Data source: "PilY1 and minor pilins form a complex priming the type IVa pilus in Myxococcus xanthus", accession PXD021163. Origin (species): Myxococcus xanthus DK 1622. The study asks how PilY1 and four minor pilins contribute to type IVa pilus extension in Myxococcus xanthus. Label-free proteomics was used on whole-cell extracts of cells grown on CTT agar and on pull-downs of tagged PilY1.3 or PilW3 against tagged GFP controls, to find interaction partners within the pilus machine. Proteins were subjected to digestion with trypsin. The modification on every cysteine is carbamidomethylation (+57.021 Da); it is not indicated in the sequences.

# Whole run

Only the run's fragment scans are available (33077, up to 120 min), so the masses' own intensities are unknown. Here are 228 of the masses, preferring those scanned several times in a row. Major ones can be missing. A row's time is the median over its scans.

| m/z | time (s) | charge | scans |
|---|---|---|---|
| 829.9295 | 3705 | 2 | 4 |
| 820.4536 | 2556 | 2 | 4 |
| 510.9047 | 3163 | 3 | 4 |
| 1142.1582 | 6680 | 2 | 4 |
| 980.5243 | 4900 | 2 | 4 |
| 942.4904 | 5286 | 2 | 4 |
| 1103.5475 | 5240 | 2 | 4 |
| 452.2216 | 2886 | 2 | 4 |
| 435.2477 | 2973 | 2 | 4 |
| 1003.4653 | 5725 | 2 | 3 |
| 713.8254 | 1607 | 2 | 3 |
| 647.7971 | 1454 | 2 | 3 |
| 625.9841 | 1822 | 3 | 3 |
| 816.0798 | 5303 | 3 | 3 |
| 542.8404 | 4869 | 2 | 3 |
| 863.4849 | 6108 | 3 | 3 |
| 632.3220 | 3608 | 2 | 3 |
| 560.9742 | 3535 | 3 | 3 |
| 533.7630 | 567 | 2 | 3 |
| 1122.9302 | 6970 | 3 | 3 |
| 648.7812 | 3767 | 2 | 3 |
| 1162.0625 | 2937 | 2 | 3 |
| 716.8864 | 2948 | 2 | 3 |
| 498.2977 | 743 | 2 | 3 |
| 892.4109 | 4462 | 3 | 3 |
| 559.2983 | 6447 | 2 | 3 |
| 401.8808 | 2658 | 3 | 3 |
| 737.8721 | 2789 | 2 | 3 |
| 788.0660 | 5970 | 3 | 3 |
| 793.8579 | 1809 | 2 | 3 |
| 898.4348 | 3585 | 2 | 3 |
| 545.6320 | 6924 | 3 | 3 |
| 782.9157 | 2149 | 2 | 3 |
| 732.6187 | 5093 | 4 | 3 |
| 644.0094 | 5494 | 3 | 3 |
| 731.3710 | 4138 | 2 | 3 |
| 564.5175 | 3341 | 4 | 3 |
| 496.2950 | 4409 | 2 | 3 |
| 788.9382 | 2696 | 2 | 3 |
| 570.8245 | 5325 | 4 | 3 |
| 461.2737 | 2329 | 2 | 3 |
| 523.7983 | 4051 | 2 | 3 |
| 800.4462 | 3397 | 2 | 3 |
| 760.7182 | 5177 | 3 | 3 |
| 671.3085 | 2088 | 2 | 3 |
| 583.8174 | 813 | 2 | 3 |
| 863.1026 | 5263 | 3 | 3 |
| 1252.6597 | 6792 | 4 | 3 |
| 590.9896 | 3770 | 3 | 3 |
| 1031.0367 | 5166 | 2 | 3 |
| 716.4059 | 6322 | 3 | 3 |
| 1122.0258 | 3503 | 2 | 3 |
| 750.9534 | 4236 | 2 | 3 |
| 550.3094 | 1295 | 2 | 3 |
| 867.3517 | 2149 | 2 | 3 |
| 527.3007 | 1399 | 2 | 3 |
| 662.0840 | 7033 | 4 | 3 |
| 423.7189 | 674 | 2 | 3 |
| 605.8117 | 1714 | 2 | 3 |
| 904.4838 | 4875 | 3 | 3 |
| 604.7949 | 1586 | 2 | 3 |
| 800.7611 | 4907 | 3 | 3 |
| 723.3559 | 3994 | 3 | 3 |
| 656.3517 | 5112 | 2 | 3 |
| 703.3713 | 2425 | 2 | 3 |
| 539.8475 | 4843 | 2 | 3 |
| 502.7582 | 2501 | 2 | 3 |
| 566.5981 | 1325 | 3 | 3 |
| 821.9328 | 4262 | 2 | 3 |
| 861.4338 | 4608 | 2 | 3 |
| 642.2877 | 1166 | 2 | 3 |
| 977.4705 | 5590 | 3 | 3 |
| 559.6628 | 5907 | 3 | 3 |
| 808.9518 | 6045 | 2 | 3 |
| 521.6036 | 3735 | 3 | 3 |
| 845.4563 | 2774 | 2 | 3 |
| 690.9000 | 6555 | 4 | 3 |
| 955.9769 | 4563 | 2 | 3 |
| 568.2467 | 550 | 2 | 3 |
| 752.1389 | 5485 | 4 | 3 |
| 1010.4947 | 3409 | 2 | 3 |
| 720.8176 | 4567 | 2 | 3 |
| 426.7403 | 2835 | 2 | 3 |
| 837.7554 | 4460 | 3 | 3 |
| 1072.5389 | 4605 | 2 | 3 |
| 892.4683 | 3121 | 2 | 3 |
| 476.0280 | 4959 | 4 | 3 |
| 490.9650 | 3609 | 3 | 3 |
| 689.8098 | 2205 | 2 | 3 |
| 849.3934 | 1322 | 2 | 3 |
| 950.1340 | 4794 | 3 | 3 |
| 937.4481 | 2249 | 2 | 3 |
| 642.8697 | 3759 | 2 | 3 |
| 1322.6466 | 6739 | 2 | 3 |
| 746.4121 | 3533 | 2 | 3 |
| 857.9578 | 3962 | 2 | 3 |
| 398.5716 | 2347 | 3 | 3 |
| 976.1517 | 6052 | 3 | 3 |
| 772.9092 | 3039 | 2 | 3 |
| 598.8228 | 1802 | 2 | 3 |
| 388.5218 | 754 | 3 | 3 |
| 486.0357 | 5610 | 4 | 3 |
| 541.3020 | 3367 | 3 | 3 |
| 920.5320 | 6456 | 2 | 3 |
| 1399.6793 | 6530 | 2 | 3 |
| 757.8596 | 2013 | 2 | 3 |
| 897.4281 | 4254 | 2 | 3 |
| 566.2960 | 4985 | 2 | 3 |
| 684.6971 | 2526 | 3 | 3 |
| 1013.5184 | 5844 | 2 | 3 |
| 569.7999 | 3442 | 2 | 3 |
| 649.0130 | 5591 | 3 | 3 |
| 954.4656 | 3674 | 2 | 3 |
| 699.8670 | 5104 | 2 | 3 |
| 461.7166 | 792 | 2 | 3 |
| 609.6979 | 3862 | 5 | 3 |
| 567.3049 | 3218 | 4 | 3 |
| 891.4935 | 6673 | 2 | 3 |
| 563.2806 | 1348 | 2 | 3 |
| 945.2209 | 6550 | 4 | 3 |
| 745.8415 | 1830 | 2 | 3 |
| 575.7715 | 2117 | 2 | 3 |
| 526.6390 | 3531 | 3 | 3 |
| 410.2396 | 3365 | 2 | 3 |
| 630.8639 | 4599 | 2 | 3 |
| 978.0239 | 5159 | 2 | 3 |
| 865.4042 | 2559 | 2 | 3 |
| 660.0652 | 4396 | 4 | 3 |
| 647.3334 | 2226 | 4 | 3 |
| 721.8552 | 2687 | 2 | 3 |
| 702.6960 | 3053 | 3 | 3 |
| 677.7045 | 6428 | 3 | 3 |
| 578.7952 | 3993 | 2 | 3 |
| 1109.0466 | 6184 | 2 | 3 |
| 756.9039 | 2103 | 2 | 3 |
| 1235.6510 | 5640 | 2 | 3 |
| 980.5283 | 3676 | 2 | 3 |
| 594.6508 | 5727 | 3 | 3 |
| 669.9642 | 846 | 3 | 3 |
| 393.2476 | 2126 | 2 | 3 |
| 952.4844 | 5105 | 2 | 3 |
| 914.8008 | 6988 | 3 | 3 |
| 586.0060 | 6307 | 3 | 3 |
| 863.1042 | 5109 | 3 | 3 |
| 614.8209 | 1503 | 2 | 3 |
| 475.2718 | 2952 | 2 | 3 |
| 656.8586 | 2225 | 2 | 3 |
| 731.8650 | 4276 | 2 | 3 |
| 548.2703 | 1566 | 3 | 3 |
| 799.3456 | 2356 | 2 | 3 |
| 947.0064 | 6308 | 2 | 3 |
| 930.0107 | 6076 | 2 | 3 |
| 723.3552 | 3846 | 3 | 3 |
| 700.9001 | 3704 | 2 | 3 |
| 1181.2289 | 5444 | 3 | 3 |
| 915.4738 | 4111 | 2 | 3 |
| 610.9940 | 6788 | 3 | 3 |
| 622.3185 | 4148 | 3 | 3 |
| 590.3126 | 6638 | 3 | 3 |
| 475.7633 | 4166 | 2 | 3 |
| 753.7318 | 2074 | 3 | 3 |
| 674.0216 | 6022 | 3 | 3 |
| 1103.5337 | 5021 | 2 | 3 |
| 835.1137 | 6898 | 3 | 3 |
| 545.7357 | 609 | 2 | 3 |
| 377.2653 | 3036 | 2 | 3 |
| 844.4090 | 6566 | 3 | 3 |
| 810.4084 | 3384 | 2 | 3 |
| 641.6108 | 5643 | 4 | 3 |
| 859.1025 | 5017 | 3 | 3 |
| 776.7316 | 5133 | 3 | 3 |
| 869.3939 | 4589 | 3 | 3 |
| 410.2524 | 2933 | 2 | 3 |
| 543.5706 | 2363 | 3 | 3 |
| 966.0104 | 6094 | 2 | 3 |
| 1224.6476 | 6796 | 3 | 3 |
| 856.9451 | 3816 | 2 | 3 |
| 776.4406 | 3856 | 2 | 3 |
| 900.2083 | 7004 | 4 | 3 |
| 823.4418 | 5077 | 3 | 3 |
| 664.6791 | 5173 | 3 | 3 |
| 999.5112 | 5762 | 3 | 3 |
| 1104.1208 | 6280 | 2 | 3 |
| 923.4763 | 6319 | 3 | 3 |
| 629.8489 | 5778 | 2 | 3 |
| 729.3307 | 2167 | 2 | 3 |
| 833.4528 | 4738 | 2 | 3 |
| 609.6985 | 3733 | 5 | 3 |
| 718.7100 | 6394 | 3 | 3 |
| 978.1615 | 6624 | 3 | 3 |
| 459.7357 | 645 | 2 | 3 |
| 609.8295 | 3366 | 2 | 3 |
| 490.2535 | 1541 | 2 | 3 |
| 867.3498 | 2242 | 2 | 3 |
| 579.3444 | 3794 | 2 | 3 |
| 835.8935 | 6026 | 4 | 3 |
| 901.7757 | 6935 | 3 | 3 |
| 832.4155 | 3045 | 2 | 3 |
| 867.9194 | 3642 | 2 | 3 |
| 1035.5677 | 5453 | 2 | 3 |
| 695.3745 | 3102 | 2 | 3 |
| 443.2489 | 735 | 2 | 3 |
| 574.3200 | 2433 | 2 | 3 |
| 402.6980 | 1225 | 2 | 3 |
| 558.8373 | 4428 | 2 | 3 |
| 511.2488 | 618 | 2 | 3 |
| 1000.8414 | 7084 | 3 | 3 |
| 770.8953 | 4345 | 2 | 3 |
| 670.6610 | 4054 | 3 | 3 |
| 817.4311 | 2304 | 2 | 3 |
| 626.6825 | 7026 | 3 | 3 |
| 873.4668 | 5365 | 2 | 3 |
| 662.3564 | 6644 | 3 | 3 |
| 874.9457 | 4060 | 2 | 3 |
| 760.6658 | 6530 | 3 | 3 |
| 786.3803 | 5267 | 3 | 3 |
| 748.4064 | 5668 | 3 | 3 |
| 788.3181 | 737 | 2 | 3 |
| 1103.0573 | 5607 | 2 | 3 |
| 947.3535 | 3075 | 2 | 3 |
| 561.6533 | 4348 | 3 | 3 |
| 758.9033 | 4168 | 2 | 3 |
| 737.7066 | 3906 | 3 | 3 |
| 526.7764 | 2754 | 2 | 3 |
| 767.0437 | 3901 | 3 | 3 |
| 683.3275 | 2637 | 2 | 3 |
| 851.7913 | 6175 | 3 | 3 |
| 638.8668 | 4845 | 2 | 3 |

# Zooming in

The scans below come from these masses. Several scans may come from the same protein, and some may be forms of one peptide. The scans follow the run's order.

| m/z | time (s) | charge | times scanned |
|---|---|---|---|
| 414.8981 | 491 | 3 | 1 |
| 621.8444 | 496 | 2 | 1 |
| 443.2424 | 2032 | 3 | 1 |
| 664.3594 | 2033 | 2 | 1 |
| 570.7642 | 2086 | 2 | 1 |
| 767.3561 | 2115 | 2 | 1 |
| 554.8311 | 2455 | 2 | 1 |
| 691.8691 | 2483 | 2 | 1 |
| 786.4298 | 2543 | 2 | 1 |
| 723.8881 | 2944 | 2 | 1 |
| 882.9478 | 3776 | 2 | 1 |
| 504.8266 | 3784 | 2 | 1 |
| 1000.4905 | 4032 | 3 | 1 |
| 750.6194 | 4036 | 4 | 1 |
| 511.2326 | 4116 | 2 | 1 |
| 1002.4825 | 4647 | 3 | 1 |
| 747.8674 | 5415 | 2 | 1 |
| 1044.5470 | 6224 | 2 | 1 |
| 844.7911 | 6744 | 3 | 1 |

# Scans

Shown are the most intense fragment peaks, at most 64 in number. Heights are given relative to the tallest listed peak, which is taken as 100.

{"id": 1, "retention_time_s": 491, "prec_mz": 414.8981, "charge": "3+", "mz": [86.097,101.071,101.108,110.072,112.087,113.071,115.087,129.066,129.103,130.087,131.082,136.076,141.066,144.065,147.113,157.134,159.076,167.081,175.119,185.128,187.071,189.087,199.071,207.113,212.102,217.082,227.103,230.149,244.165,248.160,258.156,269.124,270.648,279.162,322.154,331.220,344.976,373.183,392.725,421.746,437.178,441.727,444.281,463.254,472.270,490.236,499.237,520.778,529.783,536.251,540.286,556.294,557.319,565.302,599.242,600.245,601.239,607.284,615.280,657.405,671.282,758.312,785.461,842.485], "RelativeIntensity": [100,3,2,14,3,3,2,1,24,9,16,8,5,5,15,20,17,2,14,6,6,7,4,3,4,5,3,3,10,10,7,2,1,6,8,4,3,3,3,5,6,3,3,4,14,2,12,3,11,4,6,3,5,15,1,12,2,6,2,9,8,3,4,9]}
Peak annotations:
imm(L/I) 86.097
imm(Q) 101.071
imm(K) 101.108
imm(R-NH3) 112.087
y1-H2O 129.103
y1-NH3 130.087
TG-CO internal 131.082
TG-H2O internal 141.066
y1 147.113
a2 157.134
TG internal 159.076
b2 185.128
AD internal 187.071
DT-CO internal 189.087
DT-H2O internal 199.071
DT internal 217.082
y2-H2O 230.149
y2 248.160
y8(2+) 421.746
y4 444.281
y9(2+) 472.270
y10-H2O(2+) 520.778
y10(2+) 529.783
y11-H2O(2+) 556.294
y11(2+) 565.302
y6 657.405
y7 785.461
y8 842.485
Peptide call: IADTGQGRPVTK (near certain)
From: G domain-containing protein (MXAN_6616, Q1CXY9)

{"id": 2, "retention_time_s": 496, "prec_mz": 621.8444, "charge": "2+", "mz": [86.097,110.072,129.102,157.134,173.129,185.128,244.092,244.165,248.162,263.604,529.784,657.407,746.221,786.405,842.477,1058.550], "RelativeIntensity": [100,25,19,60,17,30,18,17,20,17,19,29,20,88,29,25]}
Same neutral mass as scan 1, in a different charge state and at about the same time. Shared peaks include that scan's b2, y2, y6, y8 and y10(2+).
Peak annotations:
imm(L/I) 86.097
y1-H2O 129.102
a2 157.134
b2 185.128
y2 248.162
y10(2+) 529.784
y6 657.407
y8 842.477
y10 1058.550
Peptide call: IADTGQGRPVTK (very likely)
From: G domain-containing protein (MXAN_6616, Q1CXY9)

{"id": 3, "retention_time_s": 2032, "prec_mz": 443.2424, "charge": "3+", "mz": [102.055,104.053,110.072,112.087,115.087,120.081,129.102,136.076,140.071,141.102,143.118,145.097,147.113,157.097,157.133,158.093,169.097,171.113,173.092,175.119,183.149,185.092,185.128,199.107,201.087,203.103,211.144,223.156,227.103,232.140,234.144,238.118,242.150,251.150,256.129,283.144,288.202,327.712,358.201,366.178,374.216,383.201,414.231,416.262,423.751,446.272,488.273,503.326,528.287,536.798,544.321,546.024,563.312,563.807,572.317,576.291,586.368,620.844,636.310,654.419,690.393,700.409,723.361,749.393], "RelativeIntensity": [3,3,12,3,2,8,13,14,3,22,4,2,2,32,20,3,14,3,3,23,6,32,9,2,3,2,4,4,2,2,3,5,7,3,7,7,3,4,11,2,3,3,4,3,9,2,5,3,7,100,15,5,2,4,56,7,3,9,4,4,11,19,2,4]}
Peak annotations:
imm(E) 102.055
imm(R-NH3) 112.087
imm(F) 120.081
PA-CO internal 141.102
a2 157.097
y1-NH3 158.093
PA internal 169.097
y1 175.119
b2 185.092
PE-CO internal 199.107
PE internal 227.103
b3-H2O 238.118
b3 256.129
y2 288.202
y9(3+) 358.201
PER internal 383.201
y11(3+) 414.231
y7(2+) 423.751
y4 446.272
y8(2+) 488.273
y9-NH3(2+) 528.287
y9(2+) 536.798
y10-H2O(2+) 563.312
y10-NH3(2+) 563.807
y10(2+) 572.317
y11(2+) 620.844
y6 690.393
Peptide call: SPAPERPFGTLR (near certain)
From: Lipoprotein (MXAN_7220, Q1CW90)

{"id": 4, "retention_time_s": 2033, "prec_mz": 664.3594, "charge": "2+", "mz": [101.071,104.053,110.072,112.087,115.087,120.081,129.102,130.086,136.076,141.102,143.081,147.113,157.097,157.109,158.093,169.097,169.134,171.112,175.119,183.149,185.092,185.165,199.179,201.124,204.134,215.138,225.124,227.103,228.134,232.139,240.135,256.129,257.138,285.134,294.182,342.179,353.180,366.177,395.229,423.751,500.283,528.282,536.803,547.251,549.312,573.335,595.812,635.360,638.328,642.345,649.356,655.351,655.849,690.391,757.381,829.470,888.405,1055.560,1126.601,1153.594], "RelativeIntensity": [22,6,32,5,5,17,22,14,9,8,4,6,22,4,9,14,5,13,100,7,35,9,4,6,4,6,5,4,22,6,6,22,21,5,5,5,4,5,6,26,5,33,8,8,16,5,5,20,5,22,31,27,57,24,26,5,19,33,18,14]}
The same neutral mass as scan 3, in a different charge state and at about the same time. Recurring here: scan 3's b2, b3, y1, y6, y7(2+) and y9(2+).
Peak annotations:
imm(R-NH3) 112.087
imm(F) 120.081
PA-CO internal 141.102
a2 157.097
y1-H2O 157.109
y1-NH3 158.093
PA internal 169.097
y1 175.119
b2 185.092
TL internal 215.138
PE internal 227.103
a3 228.134
b3 256.129
b4 353.180
y7(2+) 423.751
y9-NH3(2+) 528.282
y9(2+) 536.803
b6 638.328
precursor-H2O(2+) 655.351
precursor-NH3(2+) 655.849
y6 690.391
y7-NH3 829.470
y9-NH3 1055.560
y10-NH3 1126.601
b11 1153.594
Peptide call: SPAPERPFGTLR (near certain)
From: Lipoprotein (MXAN_7220, Q1CW90)

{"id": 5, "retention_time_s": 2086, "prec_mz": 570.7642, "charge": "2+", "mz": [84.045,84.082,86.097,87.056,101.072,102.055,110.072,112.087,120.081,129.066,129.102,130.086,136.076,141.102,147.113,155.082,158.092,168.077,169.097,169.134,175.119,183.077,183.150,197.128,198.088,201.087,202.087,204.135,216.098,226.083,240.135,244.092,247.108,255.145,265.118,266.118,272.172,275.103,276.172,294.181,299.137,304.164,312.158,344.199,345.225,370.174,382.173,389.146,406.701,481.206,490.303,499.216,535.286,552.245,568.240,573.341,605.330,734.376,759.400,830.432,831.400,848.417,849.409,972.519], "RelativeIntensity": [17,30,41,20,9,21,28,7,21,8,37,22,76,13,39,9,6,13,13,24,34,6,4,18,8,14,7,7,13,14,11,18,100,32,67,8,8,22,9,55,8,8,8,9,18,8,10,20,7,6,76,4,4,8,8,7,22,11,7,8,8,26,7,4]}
Peak annotations:
imm(E-H2O) 84.045
imm(K-NH3) 84.082
imm(N) 87.056
a1 102.055
imm(F) 120.081
y1-H2O 129.102
y1-NH3 130.086
imm(Y) 136.076
y1 147.113
PV-CO internal 169.134
PV internal 197.128
NE-CO internal 216.098
NE-H2O internal 226.083
NE internal 244.092
a2 265.118
b2-H2O 275.103
y2-H2O 276.172
y2 294.181
DPV internal 312.158
PVF internal 344.199
b3-H2O 389.146
y4 490.303
y5 605.330
y6 734.376
y7 848.417
Peptide call: EYNEDPVFK (near certain)
From: Lipoprotein (MXAN_7220, Q1CW90)

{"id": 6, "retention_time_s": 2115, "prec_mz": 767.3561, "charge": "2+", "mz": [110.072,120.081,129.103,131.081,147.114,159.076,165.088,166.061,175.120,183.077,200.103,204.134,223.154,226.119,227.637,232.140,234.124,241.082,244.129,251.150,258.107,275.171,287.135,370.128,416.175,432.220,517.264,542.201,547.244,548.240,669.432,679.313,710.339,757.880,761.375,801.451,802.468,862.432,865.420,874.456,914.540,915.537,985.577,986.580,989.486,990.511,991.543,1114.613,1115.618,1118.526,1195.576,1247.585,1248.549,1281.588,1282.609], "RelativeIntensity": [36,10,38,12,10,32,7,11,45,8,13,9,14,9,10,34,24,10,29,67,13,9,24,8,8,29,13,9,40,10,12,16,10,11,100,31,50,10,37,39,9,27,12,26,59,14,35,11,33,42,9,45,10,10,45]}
Peak annotations:
a2 131.081
b2 159.076
y1 175.120
AQ internal 200.103
y2 232.140
QE internal 258.107
b3 287.135
b4 416.175
y4 432.220
y5 547.244
y12-H2O(2+) 679.313
y7 761.375
y8 874.456
y9 989.486
y10 1118.526
y11 1247.585
Peptide call: SAQEEDITIDAEGR (near certain)
From: Lipoprotein (MXAN_7220, Q1CW90)
Probable second peptide in the scan: SSDKEALGATAVNIR [z=2] - y8 801.451, y9 914.540, y10 985.577, y11 1114.613

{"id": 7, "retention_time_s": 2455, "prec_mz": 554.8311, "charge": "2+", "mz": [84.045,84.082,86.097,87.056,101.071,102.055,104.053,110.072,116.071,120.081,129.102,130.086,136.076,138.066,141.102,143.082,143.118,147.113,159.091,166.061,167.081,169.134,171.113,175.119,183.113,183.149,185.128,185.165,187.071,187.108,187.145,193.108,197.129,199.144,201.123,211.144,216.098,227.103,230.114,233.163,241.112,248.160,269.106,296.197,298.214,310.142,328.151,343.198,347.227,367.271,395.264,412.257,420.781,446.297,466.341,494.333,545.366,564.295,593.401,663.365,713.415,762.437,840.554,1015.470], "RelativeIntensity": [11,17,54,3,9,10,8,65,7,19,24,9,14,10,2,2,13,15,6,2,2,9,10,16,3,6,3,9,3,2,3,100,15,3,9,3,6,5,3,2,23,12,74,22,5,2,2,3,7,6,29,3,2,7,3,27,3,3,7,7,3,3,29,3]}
Peak annotations:
imm(K-NH3) 84.082
imm(M) 104.053
imm(H) 110.072
y1-H2O 129.102
y1-NH3 130.086
y1 147.113
a2 241.112
y2 248.160
b2 269.106
PVV internal 296.197
VVV internal 298.214
y3 347.227
PVVV internal 395.264
y8(2+) 420.781
y4 446.297
PVVVV internal 494.333
y5 545.366
b5 564.295
PVVVVV internal 593.401
b6 663.365
b7 762.437
y8 840.554
Peptide call: HMPVVVVVTK (near certain)
From: G domain-containing protein (MXAN_6616, Q1CXY9)

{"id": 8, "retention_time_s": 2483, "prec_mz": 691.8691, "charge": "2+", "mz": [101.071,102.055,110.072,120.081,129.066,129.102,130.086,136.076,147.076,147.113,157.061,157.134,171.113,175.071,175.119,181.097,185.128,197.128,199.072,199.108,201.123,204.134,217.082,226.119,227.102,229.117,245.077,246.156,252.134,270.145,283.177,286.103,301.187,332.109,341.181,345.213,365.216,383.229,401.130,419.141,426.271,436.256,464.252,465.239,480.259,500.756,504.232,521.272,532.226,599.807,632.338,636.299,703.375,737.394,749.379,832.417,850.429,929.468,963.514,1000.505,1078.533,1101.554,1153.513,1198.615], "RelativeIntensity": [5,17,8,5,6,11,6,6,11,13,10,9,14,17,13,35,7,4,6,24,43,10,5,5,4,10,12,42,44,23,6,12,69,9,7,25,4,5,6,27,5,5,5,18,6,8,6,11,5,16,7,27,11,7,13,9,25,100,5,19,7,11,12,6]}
Peak annotations:
imm(E) 102.055
a2 157.134
y1 175.119
b2 185.128
y2 246.156
APT-H2O internal 252.134
APT internal 270.145
APTA internal 341.181
b4-H2O 365.216
b4 383.229
b5-H2O 436.256
y9(2+) 465.239
y10(2+) 500.756
y12(2+) 599.807
y6 632.338
y7 703.375
y8 832.417
y9 929.468
y10 1000.505
y11 1101.554
y12 1198.615
Peptide call: LAPTAPEASALDAR (near certain)
From: DNA methylase adenine-specific domain-containing protein (MXAN_5861, Q1D025)
Probable second peptide in the scan: SSEDITLDGYPGK [z=2] - y1 147.113, b2 175.071, y2 204.134, y3 301.187, b4 419.141, y4 464.252, y5 521.272, b5 532.226, y6 636.299, y7 749.379, y8 850.429, y9 963.514

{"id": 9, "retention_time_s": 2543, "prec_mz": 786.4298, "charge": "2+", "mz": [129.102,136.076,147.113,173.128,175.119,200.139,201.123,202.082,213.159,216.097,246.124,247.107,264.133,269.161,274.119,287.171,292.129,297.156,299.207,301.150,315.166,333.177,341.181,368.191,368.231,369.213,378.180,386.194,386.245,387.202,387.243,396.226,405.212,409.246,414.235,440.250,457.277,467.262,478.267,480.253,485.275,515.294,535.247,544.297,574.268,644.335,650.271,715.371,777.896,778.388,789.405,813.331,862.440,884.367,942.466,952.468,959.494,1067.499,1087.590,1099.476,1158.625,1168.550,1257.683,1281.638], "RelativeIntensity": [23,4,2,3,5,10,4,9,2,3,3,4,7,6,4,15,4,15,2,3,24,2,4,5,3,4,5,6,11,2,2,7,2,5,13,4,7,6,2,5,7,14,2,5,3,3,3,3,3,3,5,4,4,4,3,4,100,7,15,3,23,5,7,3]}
Peak annotations:
SL-CO internal 173.128
y1 175.119
AK internal 200.139
SL internal 201.123
b3 202.082
LV internal 213.159
a4 287.171
b4-H2O 297.156
VAK internal 299.207
b4 315.166
GPVS internal 341.181
b5-H2O 396.226
b5 414.235
a6 457.277
b6-H2O 467.262
y9(2+) 480.253
b6 485.275
y5 515.294
y10(2+) 544.297
y6 644.335
y7 715.371
y8 862.440
y9-NH3 942.466
y9 959.494
y10 1087.590
y11 1158.625
y12 1257.683
Peptide call: GGSLVAKPFAEGPVSR (very likely)
From: Transcriptional regulator, LysR family (MXAN_1402, Q1DCG4)

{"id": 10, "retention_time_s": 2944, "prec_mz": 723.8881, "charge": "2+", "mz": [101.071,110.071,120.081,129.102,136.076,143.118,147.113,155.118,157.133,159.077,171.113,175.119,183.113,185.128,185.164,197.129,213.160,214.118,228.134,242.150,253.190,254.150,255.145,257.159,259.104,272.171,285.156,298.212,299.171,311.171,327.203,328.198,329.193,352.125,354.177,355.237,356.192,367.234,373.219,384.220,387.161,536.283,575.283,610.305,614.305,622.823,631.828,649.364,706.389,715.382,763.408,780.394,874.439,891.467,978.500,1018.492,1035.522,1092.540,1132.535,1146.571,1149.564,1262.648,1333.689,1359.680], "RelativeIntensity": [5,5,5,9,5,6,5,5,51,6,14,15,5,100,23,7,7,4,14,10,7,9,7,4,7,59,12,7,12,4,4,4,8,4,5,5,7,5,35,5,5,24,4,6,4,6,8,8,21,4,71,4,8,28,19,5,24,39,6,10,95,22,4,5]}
Peak annotations:
imm(Q) 101.071
imm(Y) 136.076
LG-CO internal 143.118
a2 157.133
LG internal 171.113
y1 175.119
b2 185.128
LGG internal 228.134
ALG internal 242.150
y2-NH3 255.145
GGGS internal 259.104
y2 272.171
LGGG internal 285.156
b3 298.212
ALGG internal 299.171
b4 355.237
y3-NH3 356.192
y3 373.219
y4 536.283
y12(2+) 575.283
y13-H2O(2+) 622.823
y13(2+) 631.828
y5 649.364
y6 706.389
precursor-NH3(2+) 715.382
y7 763.408
b10-H2O 780.394
y8-NH3 874.439
y8 891.467
y9 978.500
y10-NH3 1018.492
y10 1035.522
y11 1092.540
y12-NH3 1132.535
y12 1149.564
y13 1262.648
y14 1333.689
Peptide call: LALGGGSQGGLYTPR (toss-up); alternatively LALGGGSQGGIYTPR (toss-up)
The I/L forms fit the peaks equally well.
From: Lipoprotein (MXAN_7220, Q1CW90)

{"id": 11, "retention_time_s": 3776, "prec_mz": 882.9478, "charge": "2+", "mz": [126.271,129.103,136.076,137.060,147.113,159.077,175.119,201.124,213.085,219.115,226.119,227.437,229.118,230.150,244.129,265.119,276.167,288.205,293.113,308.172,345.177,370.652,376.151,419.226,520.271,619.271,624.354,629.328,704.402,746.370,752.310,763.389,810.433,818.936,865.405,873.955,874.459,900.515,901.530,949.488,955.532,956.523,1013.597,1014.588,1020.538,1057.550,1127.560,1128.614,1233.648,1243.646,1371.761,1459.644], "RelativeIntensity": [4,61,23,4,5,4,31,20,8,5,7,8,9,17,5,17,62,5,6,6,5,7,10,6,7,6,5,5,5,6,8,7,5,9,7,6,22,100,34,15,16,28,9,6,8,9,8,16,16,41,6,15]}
Peak annotations:
imm(Y) 136.076
y1 175.119
SI internal 201.124
DI internal 229.118
TK internal 230.150
KD internal 244.129
a2 265.119
y2 276.167
b2 293.113
TKD internal 345.177
b3-H2O 376.151
b5-H2O 619.271
y6 704.402
b6 752.310
b7 865.405
precursor-H2O(2+) 873.955
y8 900.515
y9 1013.597
y10 1128.614
y11 1243.646
y12 1371.761
Peptide call: EYTKDDIPVSILDTR (very likely)
From: G domain-containing protein (MXAN_6616, Q1CXY9)

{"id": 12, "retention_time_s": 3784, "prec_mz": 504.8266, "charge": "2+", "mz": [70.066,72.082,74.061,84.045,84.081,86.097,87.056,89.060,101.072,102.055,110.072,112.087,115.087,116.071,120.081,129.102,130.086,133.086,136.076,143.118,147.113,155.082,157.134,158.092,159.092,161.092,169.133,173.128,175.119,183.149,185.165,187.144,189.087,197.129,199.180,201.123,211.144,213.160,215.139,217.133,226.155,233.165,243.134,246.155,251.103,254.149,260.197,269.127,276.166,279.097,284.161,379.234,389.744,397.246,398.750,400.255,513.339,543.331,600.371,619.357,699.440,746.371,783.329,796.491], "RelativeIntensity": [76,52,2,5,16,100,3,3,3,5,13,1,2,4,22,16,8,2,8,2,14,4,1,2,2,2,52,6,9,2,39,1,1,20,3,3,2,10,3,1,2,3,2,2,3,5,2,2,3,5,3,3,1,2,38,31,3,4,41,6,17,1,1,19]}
Peak annotations:
imm(P) 70.066
imm(V) 72.082
imm(K-NH3) 84.081
imm(L/I) 86.097
y1-H2O 129.102
y1-NH3 130.086
y1 147.113
PG internal 155.082
VP-CO internal 169.133
SL-CO internal 173.128
LP-CO internal 183.149
a2 185.165
VP internal 197.129
SL internal 201.123
LP internal 211.144
b2 213.160
PGV internal 254.149
PVS internal 284.161
y8-H2O(2+) 389.744
PVSL internal 397.246
y8(2+) 398.750
y4 400.255
y5 513.339
y6 600.371
y7 699.440
y8 796.491
Peptide call: LVPVSLPGVK (near certain)
From: DNA methylase adenine-specific domain-containing protein (MXAN_5861, Q1D025)

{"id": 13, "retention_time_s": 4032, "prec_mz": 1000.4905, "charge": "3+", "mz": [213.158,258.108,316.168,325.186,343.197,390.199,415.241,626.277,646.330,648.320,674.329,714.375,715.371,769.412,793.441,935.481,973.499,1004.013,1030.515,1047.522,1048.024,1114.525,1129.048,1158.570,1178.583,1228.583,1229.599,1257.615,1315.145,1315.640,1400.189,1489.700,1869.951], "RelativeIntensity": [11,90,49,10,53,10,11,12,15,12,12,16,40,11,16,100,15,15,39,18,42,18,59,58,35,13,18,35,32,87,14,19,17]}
Peak annotations:
b3 258.108
b7-H2O 626.277
y5 646.330
y12(2+) 648.320
y18(2+) 935.481
y8 973.499
y19(2+) 1004.013
y9 1030.515
y20(2+) 1047.522
y20(2+) 13C 1048.024
y21(2+) 1129.048
y11 1158.570
y22(2+) 1178.583
y24(2+) 1257.615
y25(2+) 1315.145
y25(2+) 13C 1315.640
y27(2+) 1400.189
y14 1489.700
y18 1869.951
Peptide call: AEGIDGTVYSHPIGLHGHGAGPMVGLWDR (near certain)
From: Lipoprotein (MXAN_7220, Q1CW90)

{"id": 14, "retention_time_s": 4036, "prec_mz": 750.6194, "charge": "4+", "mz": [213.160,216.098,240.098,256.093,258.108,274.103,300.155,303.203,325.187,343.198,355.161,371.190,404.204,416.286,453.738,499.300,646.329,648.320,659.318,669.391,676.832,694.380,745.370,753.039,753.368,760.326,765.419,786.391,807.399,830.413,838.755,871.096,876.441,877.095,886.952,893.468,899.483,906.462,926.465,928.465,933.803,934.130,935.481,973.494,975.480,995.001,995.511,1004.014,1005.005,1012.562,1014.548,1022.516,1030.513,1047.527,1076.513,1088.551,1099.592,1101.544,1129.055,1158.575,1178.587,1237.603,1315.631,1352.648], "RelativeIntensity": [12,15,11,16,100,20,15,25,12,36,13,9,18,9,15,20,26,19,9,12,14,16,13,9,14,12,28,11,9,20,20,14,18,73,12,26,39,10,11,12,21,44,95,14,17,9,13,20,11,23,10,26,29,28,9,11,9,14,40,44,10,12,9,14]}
The same neutral mass as scan 13, at another charge and at about the same time. The peaks in common include scan 13's y9, y11, y12(2+), y18(2+), y19(2+), y20(2+), y21(2+) and y22(2+).
Peak annotations:
b3-H2O 240.098
DGT-H2O internal 256.093
b3 258.108
DGT internal 274.103
EGI internal 300.155
a4 343.198
b4 371.190
y5 646.329
y12(2+) 648.320
y13(2+) 676.832
y14(2+) 745.370
y21(3+) 753.039
y21(3+) 13C 753.368
y16(2+) 830.413
y24(3+) 838.755
y7 876.441
y25(3+) 877.095
y17(2+) 886.952
y18-H2O(2+) 926.465
y27(3+) 933.803
y27(3+) 13C 934.130
y18(2+) 935.481
y8 973.494
y19-H2O(2+) 995.001
y19-NH3(2+) 995.511
y19(2+) 1004.014
y9 1030.513
y20(2+) 1047.527
y10 1101.544
y21(2+) 1129.055
y11 1158.575
y22(2+) 1178.587
y13 1352.648
Peptide call: AEGIDGTVYSHPIGLHGHGAGPMVGLWDR (near certain)
From: Lipoprotein (MXAN_7220, Q1CW90)

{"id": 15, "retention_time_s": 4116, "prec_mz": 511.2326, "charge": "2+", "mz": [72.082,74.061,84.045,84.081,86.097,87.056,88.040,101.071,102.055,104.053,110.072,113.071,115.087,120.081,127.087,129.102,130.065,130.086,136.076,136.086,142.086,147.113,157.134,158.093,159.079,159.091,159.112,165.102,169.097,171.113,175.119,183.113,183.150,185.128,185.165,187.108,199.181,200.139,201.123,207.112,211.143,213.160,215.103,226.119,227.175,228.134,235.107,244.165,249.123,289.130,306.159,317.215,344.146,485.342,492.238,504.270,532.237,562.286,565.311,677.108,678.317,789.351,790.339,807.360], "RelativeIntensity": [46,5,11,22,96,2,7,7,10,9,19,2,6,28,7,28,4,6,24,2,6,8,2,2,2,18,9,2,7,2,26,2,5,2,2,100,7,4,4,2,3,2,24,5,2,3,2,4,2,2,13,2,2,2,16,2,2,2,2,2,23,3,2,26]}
Peak annotations:
imm(V) 72.082
imm(E-H2O) 84.045
a1 88.040
imm(E) 102.055
imm(M) 104.053
y1-NH3 158.093
imm(W) 159.091
y1 175.119
a2 187.108
b2 215.103
y2-NH3 289.130
y2 306.159
b3 344.146
y3 492.238
y4 678.317
y5-H2O 789.351
y5-NH3 790.339
y5 807.360
Peptide call: DVEWWMR (near certain)
From: Lipoprotein (MXAN_7220, Q1CW90)

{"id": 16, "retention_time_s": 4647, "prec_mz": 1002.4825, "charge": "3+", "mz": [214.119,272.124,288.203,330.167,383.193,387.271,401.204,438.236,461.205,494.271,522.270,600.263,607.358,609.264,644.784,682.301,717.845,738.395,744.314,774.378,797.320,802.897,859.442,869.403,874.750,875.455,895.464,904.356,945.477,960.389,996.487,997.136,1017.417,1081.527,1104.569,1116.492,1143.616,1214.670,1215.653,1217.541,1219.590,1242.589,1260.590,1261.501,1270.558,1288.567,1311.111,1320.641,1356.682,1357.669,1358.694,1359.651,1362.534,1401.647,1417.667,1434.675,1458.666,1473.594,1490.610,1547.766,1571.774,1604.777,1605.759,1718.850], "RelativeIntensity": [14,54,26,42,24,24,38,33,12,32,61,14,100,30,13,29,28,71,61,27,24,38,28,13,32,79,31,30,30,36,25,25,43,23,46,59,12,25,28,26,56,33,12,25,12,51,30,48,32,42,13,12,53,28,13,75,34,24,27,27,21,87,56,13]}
Peak annotations:
b3 272.124
y2 288.203
y3 387.271
y7(2+) 438.236
a5 494.271
b5 522.270
b11-H2O(2+) 600.263
y5 607.358
b11(2+) 609.264
b12(2+) 644.784
b6 682.301
y12(2+) 717.845
y6 738.395
y13(2+) 774.378
b7 797.320
y14(2+) 802.897
y15(2+) 859.442
y7 875.455
y17(2+) 945.477
b8 960.389
precursor-H2O(3+) 996.487
b9 1017.417
y9 1104.569
b10 1116.492
b11 1217.541
y10 1219.590
y22(2+) 1242.589
b12-H2O 1270.558
b12 1288.567
y23(2+) 1311.111
y11 1320.641
b13 1401.647
y12-NH3 1417.667
y12 1434.675
b14 1458.666
y13 1547.766
b15 1571.774
y14 1604.777
Peptide call: GDVLHCDYGVTALGLNTDTQHMGYVLR (near certain)
From: Lipoprotein (MXAN_7220, Q1CW90)

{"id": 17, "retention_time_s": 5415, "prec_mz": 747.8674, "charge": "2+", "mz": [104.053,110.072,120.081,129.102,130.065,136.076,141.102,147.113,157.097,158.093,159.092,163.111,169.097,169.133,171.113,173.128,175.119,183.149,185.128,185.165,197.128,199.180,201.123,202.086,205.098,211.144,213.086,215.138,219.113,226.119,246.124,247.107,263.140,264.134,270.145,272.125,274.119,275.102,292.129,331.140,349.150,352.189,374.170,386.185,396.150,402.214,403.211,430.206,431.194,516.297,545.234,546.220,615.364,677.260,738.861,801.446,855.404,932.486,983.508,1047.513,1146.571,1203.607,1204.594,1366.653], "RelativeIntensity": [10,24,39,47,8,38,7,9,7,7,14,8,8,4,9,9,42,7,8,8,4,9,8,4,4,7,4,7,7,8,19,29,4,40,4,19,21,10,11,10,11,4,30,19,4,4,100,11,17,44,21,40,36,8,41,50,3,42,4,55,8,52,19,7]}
Peak annotations:
imm(M) 104.053
GV-CO internal 129.102
imm(Y) 136.076
GV internal 157.097
y1-NH3 158.093
imm(W) 159.092
y1 175.119
IP-CO internal 183.149
IP internal 211.144
a2 264.134
GVD internal 272.125
b2-H2O 274.119
b2-NH3 275.102
b2 292.129
b3-H2O 331.140
b3 349.150
y3-NH3 386.185
y3 403.211
b4-H2O 430.206
b4-NH3 431.194
y4 516.297
b5-H2O 545.234
b5-NH3 546.220
y5 615.364
b6-NH3 677.260
precursor-H2O(2+) 738.861
y6 801.446
y7 932.486
y8 1047.513
y9 1146.571
y10 1203.607
y11 1366.653
Peptide call: QYGVDMWVIPMR (near certain)
From: Lipoprotein (MXAN_7220, Q1CW90)

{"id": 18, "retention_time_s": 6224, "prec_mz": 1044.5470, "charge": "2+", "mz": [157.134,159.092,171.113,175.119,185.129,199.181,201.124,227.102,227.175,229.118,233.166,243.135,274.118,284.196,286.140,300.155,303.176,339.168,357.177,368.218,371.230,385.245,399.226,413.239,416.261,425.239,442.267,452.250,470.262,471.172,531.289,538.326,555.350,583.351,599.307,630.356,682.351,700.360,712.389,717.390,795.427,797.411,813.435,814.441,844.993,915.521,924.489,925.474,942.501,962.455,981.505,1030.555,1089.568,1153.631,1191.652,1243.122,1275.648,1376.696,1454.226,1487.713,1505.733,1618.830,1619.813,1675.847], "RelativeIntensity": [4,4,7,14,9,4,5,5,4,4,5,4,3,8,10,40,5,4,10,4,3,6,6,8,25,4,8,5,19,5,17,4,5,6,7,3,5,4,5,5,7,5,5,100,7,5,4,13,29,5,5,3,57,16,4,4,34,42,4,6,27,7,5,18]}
Peak annotations:
a2 157.134
imm(W) 159.092
LG internal 171.113
y1 175.119
b2 185.129
DL-CO internal 201.124
DL internal 229.118
LE internal 243.135
LGL internal 284.196
DLG internal 286.140
b3 300.155
y2 303.176
DLQ internal 357.177
a4 385.245
DLGL internal 399.226
b4 413.239
y3 416.261
a5 442.267
b5-H2O 452.250
b5 470.262
y4 531.289
y5 630.356
y6-NH3 700.360
b7 712.389
y6 717.390
b8-H2O 795.427
y7-NH3 797.411
b8 813.435
y7 814.441
y8-H2O 924.489
y8-NH3 925.474
y8 942.501
b9-H2O 981.505
y9 1089.568
y10 1275.648
y11 1376.696
y12 1505.733
y13 1618.830
y14 1675.847
Peptide call: LADLGLETWFQPSVDLQR (toss-up); alternatively LADLGLETWFQPSVDIQR (toss-up)
The I/L forms fit the peaks equally well.
From: Lipoprotein (MXAN_7220, Q1CW90)

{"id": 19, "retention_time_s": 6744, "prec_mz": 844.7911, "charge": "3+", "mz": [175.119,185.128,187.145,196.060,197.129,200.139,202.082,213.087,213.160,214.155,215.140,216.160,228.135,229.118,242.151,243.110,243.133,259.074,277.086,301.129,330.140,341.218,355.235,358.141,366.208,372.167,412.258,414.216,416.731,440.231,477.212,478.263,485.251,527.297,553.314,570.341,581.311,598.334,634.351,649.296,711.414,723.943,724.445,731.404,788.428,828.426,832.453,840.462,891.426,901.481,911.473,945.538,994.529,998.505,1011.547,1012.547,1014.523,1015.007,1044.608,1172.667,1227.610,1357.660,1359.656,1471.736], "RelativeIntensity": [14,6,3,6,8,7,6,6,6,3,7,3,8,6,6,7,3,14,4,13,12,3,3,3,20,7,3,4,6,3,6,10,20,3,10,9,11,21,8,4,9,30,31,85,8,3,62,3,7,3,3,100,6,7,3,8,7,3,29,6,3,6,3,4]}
Peak annotations:
y1 175.119
b2 185.128
IT-CO internal 187.145
IT-H2O internal 197.129
NI-CO internal 200.139
SN internal 202.082
VI internal 213.160
IT internal 215.140
NI internal 228.135
NQ internal 243.110
IE internal 243.133
WN internal 301.129
SNQ internal 330.140
NII internal 341.218
y7(2+) 366.208
AWN internal 372.167
WNI internal 414.216
y8(2+) 416.731
FSNQ internal 477.212
y4 478.263
b4 485.251
WNII internal 527.297
a5 570.341
b5-NH3 581.311
b5 598.334
y6 634.351
b6 711.414
y7 731.404
y8 832.453
b7 840.462
y17(2+) 911.473
y9 945.538
b9-H2O 994.529
b9 1012.547
y10 1044.608
y11 1172.667
b13-NH3 1471.736
Peptide call: LAWNIIETAFSNQVITPGVTTTR (near certain)
From: Lipoprotein (MXAN_7220, Q1CW90)

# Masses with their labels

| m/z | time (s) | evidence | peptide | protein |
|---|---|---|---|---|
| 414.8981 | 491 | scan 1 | IADTGQGRPVTK | G domain-containing protein (Q1CXY9) |
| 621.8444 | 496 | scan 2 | IADTGQGRPVTK | G domain-containing protein (Q1CXY9) |
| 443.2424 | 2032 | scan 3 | SPAPERPFGTLR | Lipoprotein (Q1CW90) |
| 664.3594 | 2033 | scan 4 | SPAPERPFGTLR | Lipoprotein (Q1CW90) |
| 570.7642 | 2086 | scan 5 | EYNEDPVFK | Lipoprotein (Q1CW90) |
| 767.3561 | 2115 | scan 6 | SAQEEDITIDAEGR | Lipoprotein (Q1CW90) |
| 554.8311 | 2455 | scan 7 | HMPVVVVVTK | G domain-containing protein (Q1CXY9) |
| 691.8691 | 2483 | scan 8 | LAPTAPEASALDAR | DNA methylase adenine-specific domain-containing protein (Q1D025) |
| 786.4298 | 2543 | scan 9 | GGSLVAKPFAEGPVSR | Transcriptional regulator, LysR family (Q1DCG4) |
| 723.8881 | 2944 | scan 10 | LALGGGSQGGLYTPR (I or L uncertain) | Lipoprotein (Q1CW90) |
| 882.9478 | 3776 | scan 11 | EYTKDDIPVSILDTR | G domain-containing protein (Q1CXY9) |
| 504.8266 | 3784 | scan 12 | LVPVSLPGVK | DNA methylase adenine-specific domain-containing protein (Q1D025) |
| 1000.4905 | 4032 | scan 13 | AEGIDGTVYSHPIGLHGHGAGPMVGLWDR | Lipoprotein (Q1CW90) |
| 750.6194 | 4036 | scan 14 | AEGIDGTVYSHPIGLHGHGAGPMVGLWDR | Lipoprotein (Q1CW90) |
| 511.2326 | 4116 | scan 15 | DVEWWMR | Lipoprotein (Q1CW90) |
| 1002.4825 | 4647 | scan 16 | GDVLHCDYGVTALGLNTDTQHMGYVLR | Lipoprotein (Q1CW90) |
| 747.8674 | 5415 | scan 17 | QYGVDMWVIPMR | Lipoprotein (Q1CW90) |
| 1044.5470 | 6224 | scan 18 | LADLGLETWFQPSVDLQR (I or L uncertain) | Lipoprotein (Q1CW90) |
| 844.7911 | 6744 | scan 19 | LAWNIIETAFSNQVITPGVTTTR | Lipoprotein (Q1CW90) |

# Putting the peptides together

- Scans 1, 2, 7 and 11: 3 peptides of G domain-containing protein (MXAN_6616, Q1CXY9). These scans cover residues 47-58, 62-76 and 135-144 of its 361 residues.
- Scans 3, 4, 5, 6, 10, 13, 14, 15, 16, 17, 18 and 19: 10 peptides of Lipoprotein (MXAN_7220, Q1CW90). These scans cover residues 36-47, 71-91, 121-135, 235-264, 267-284, 301-327, 374-402 and 440-453 of its 468 residues.
- Scans 8 and 12: 2 peptides of DNA methylase adenine-specific domain-containing protein (MXAN_5861, Q1D025). These scans cover residues 295-308 and 319-328 of its 553 residues.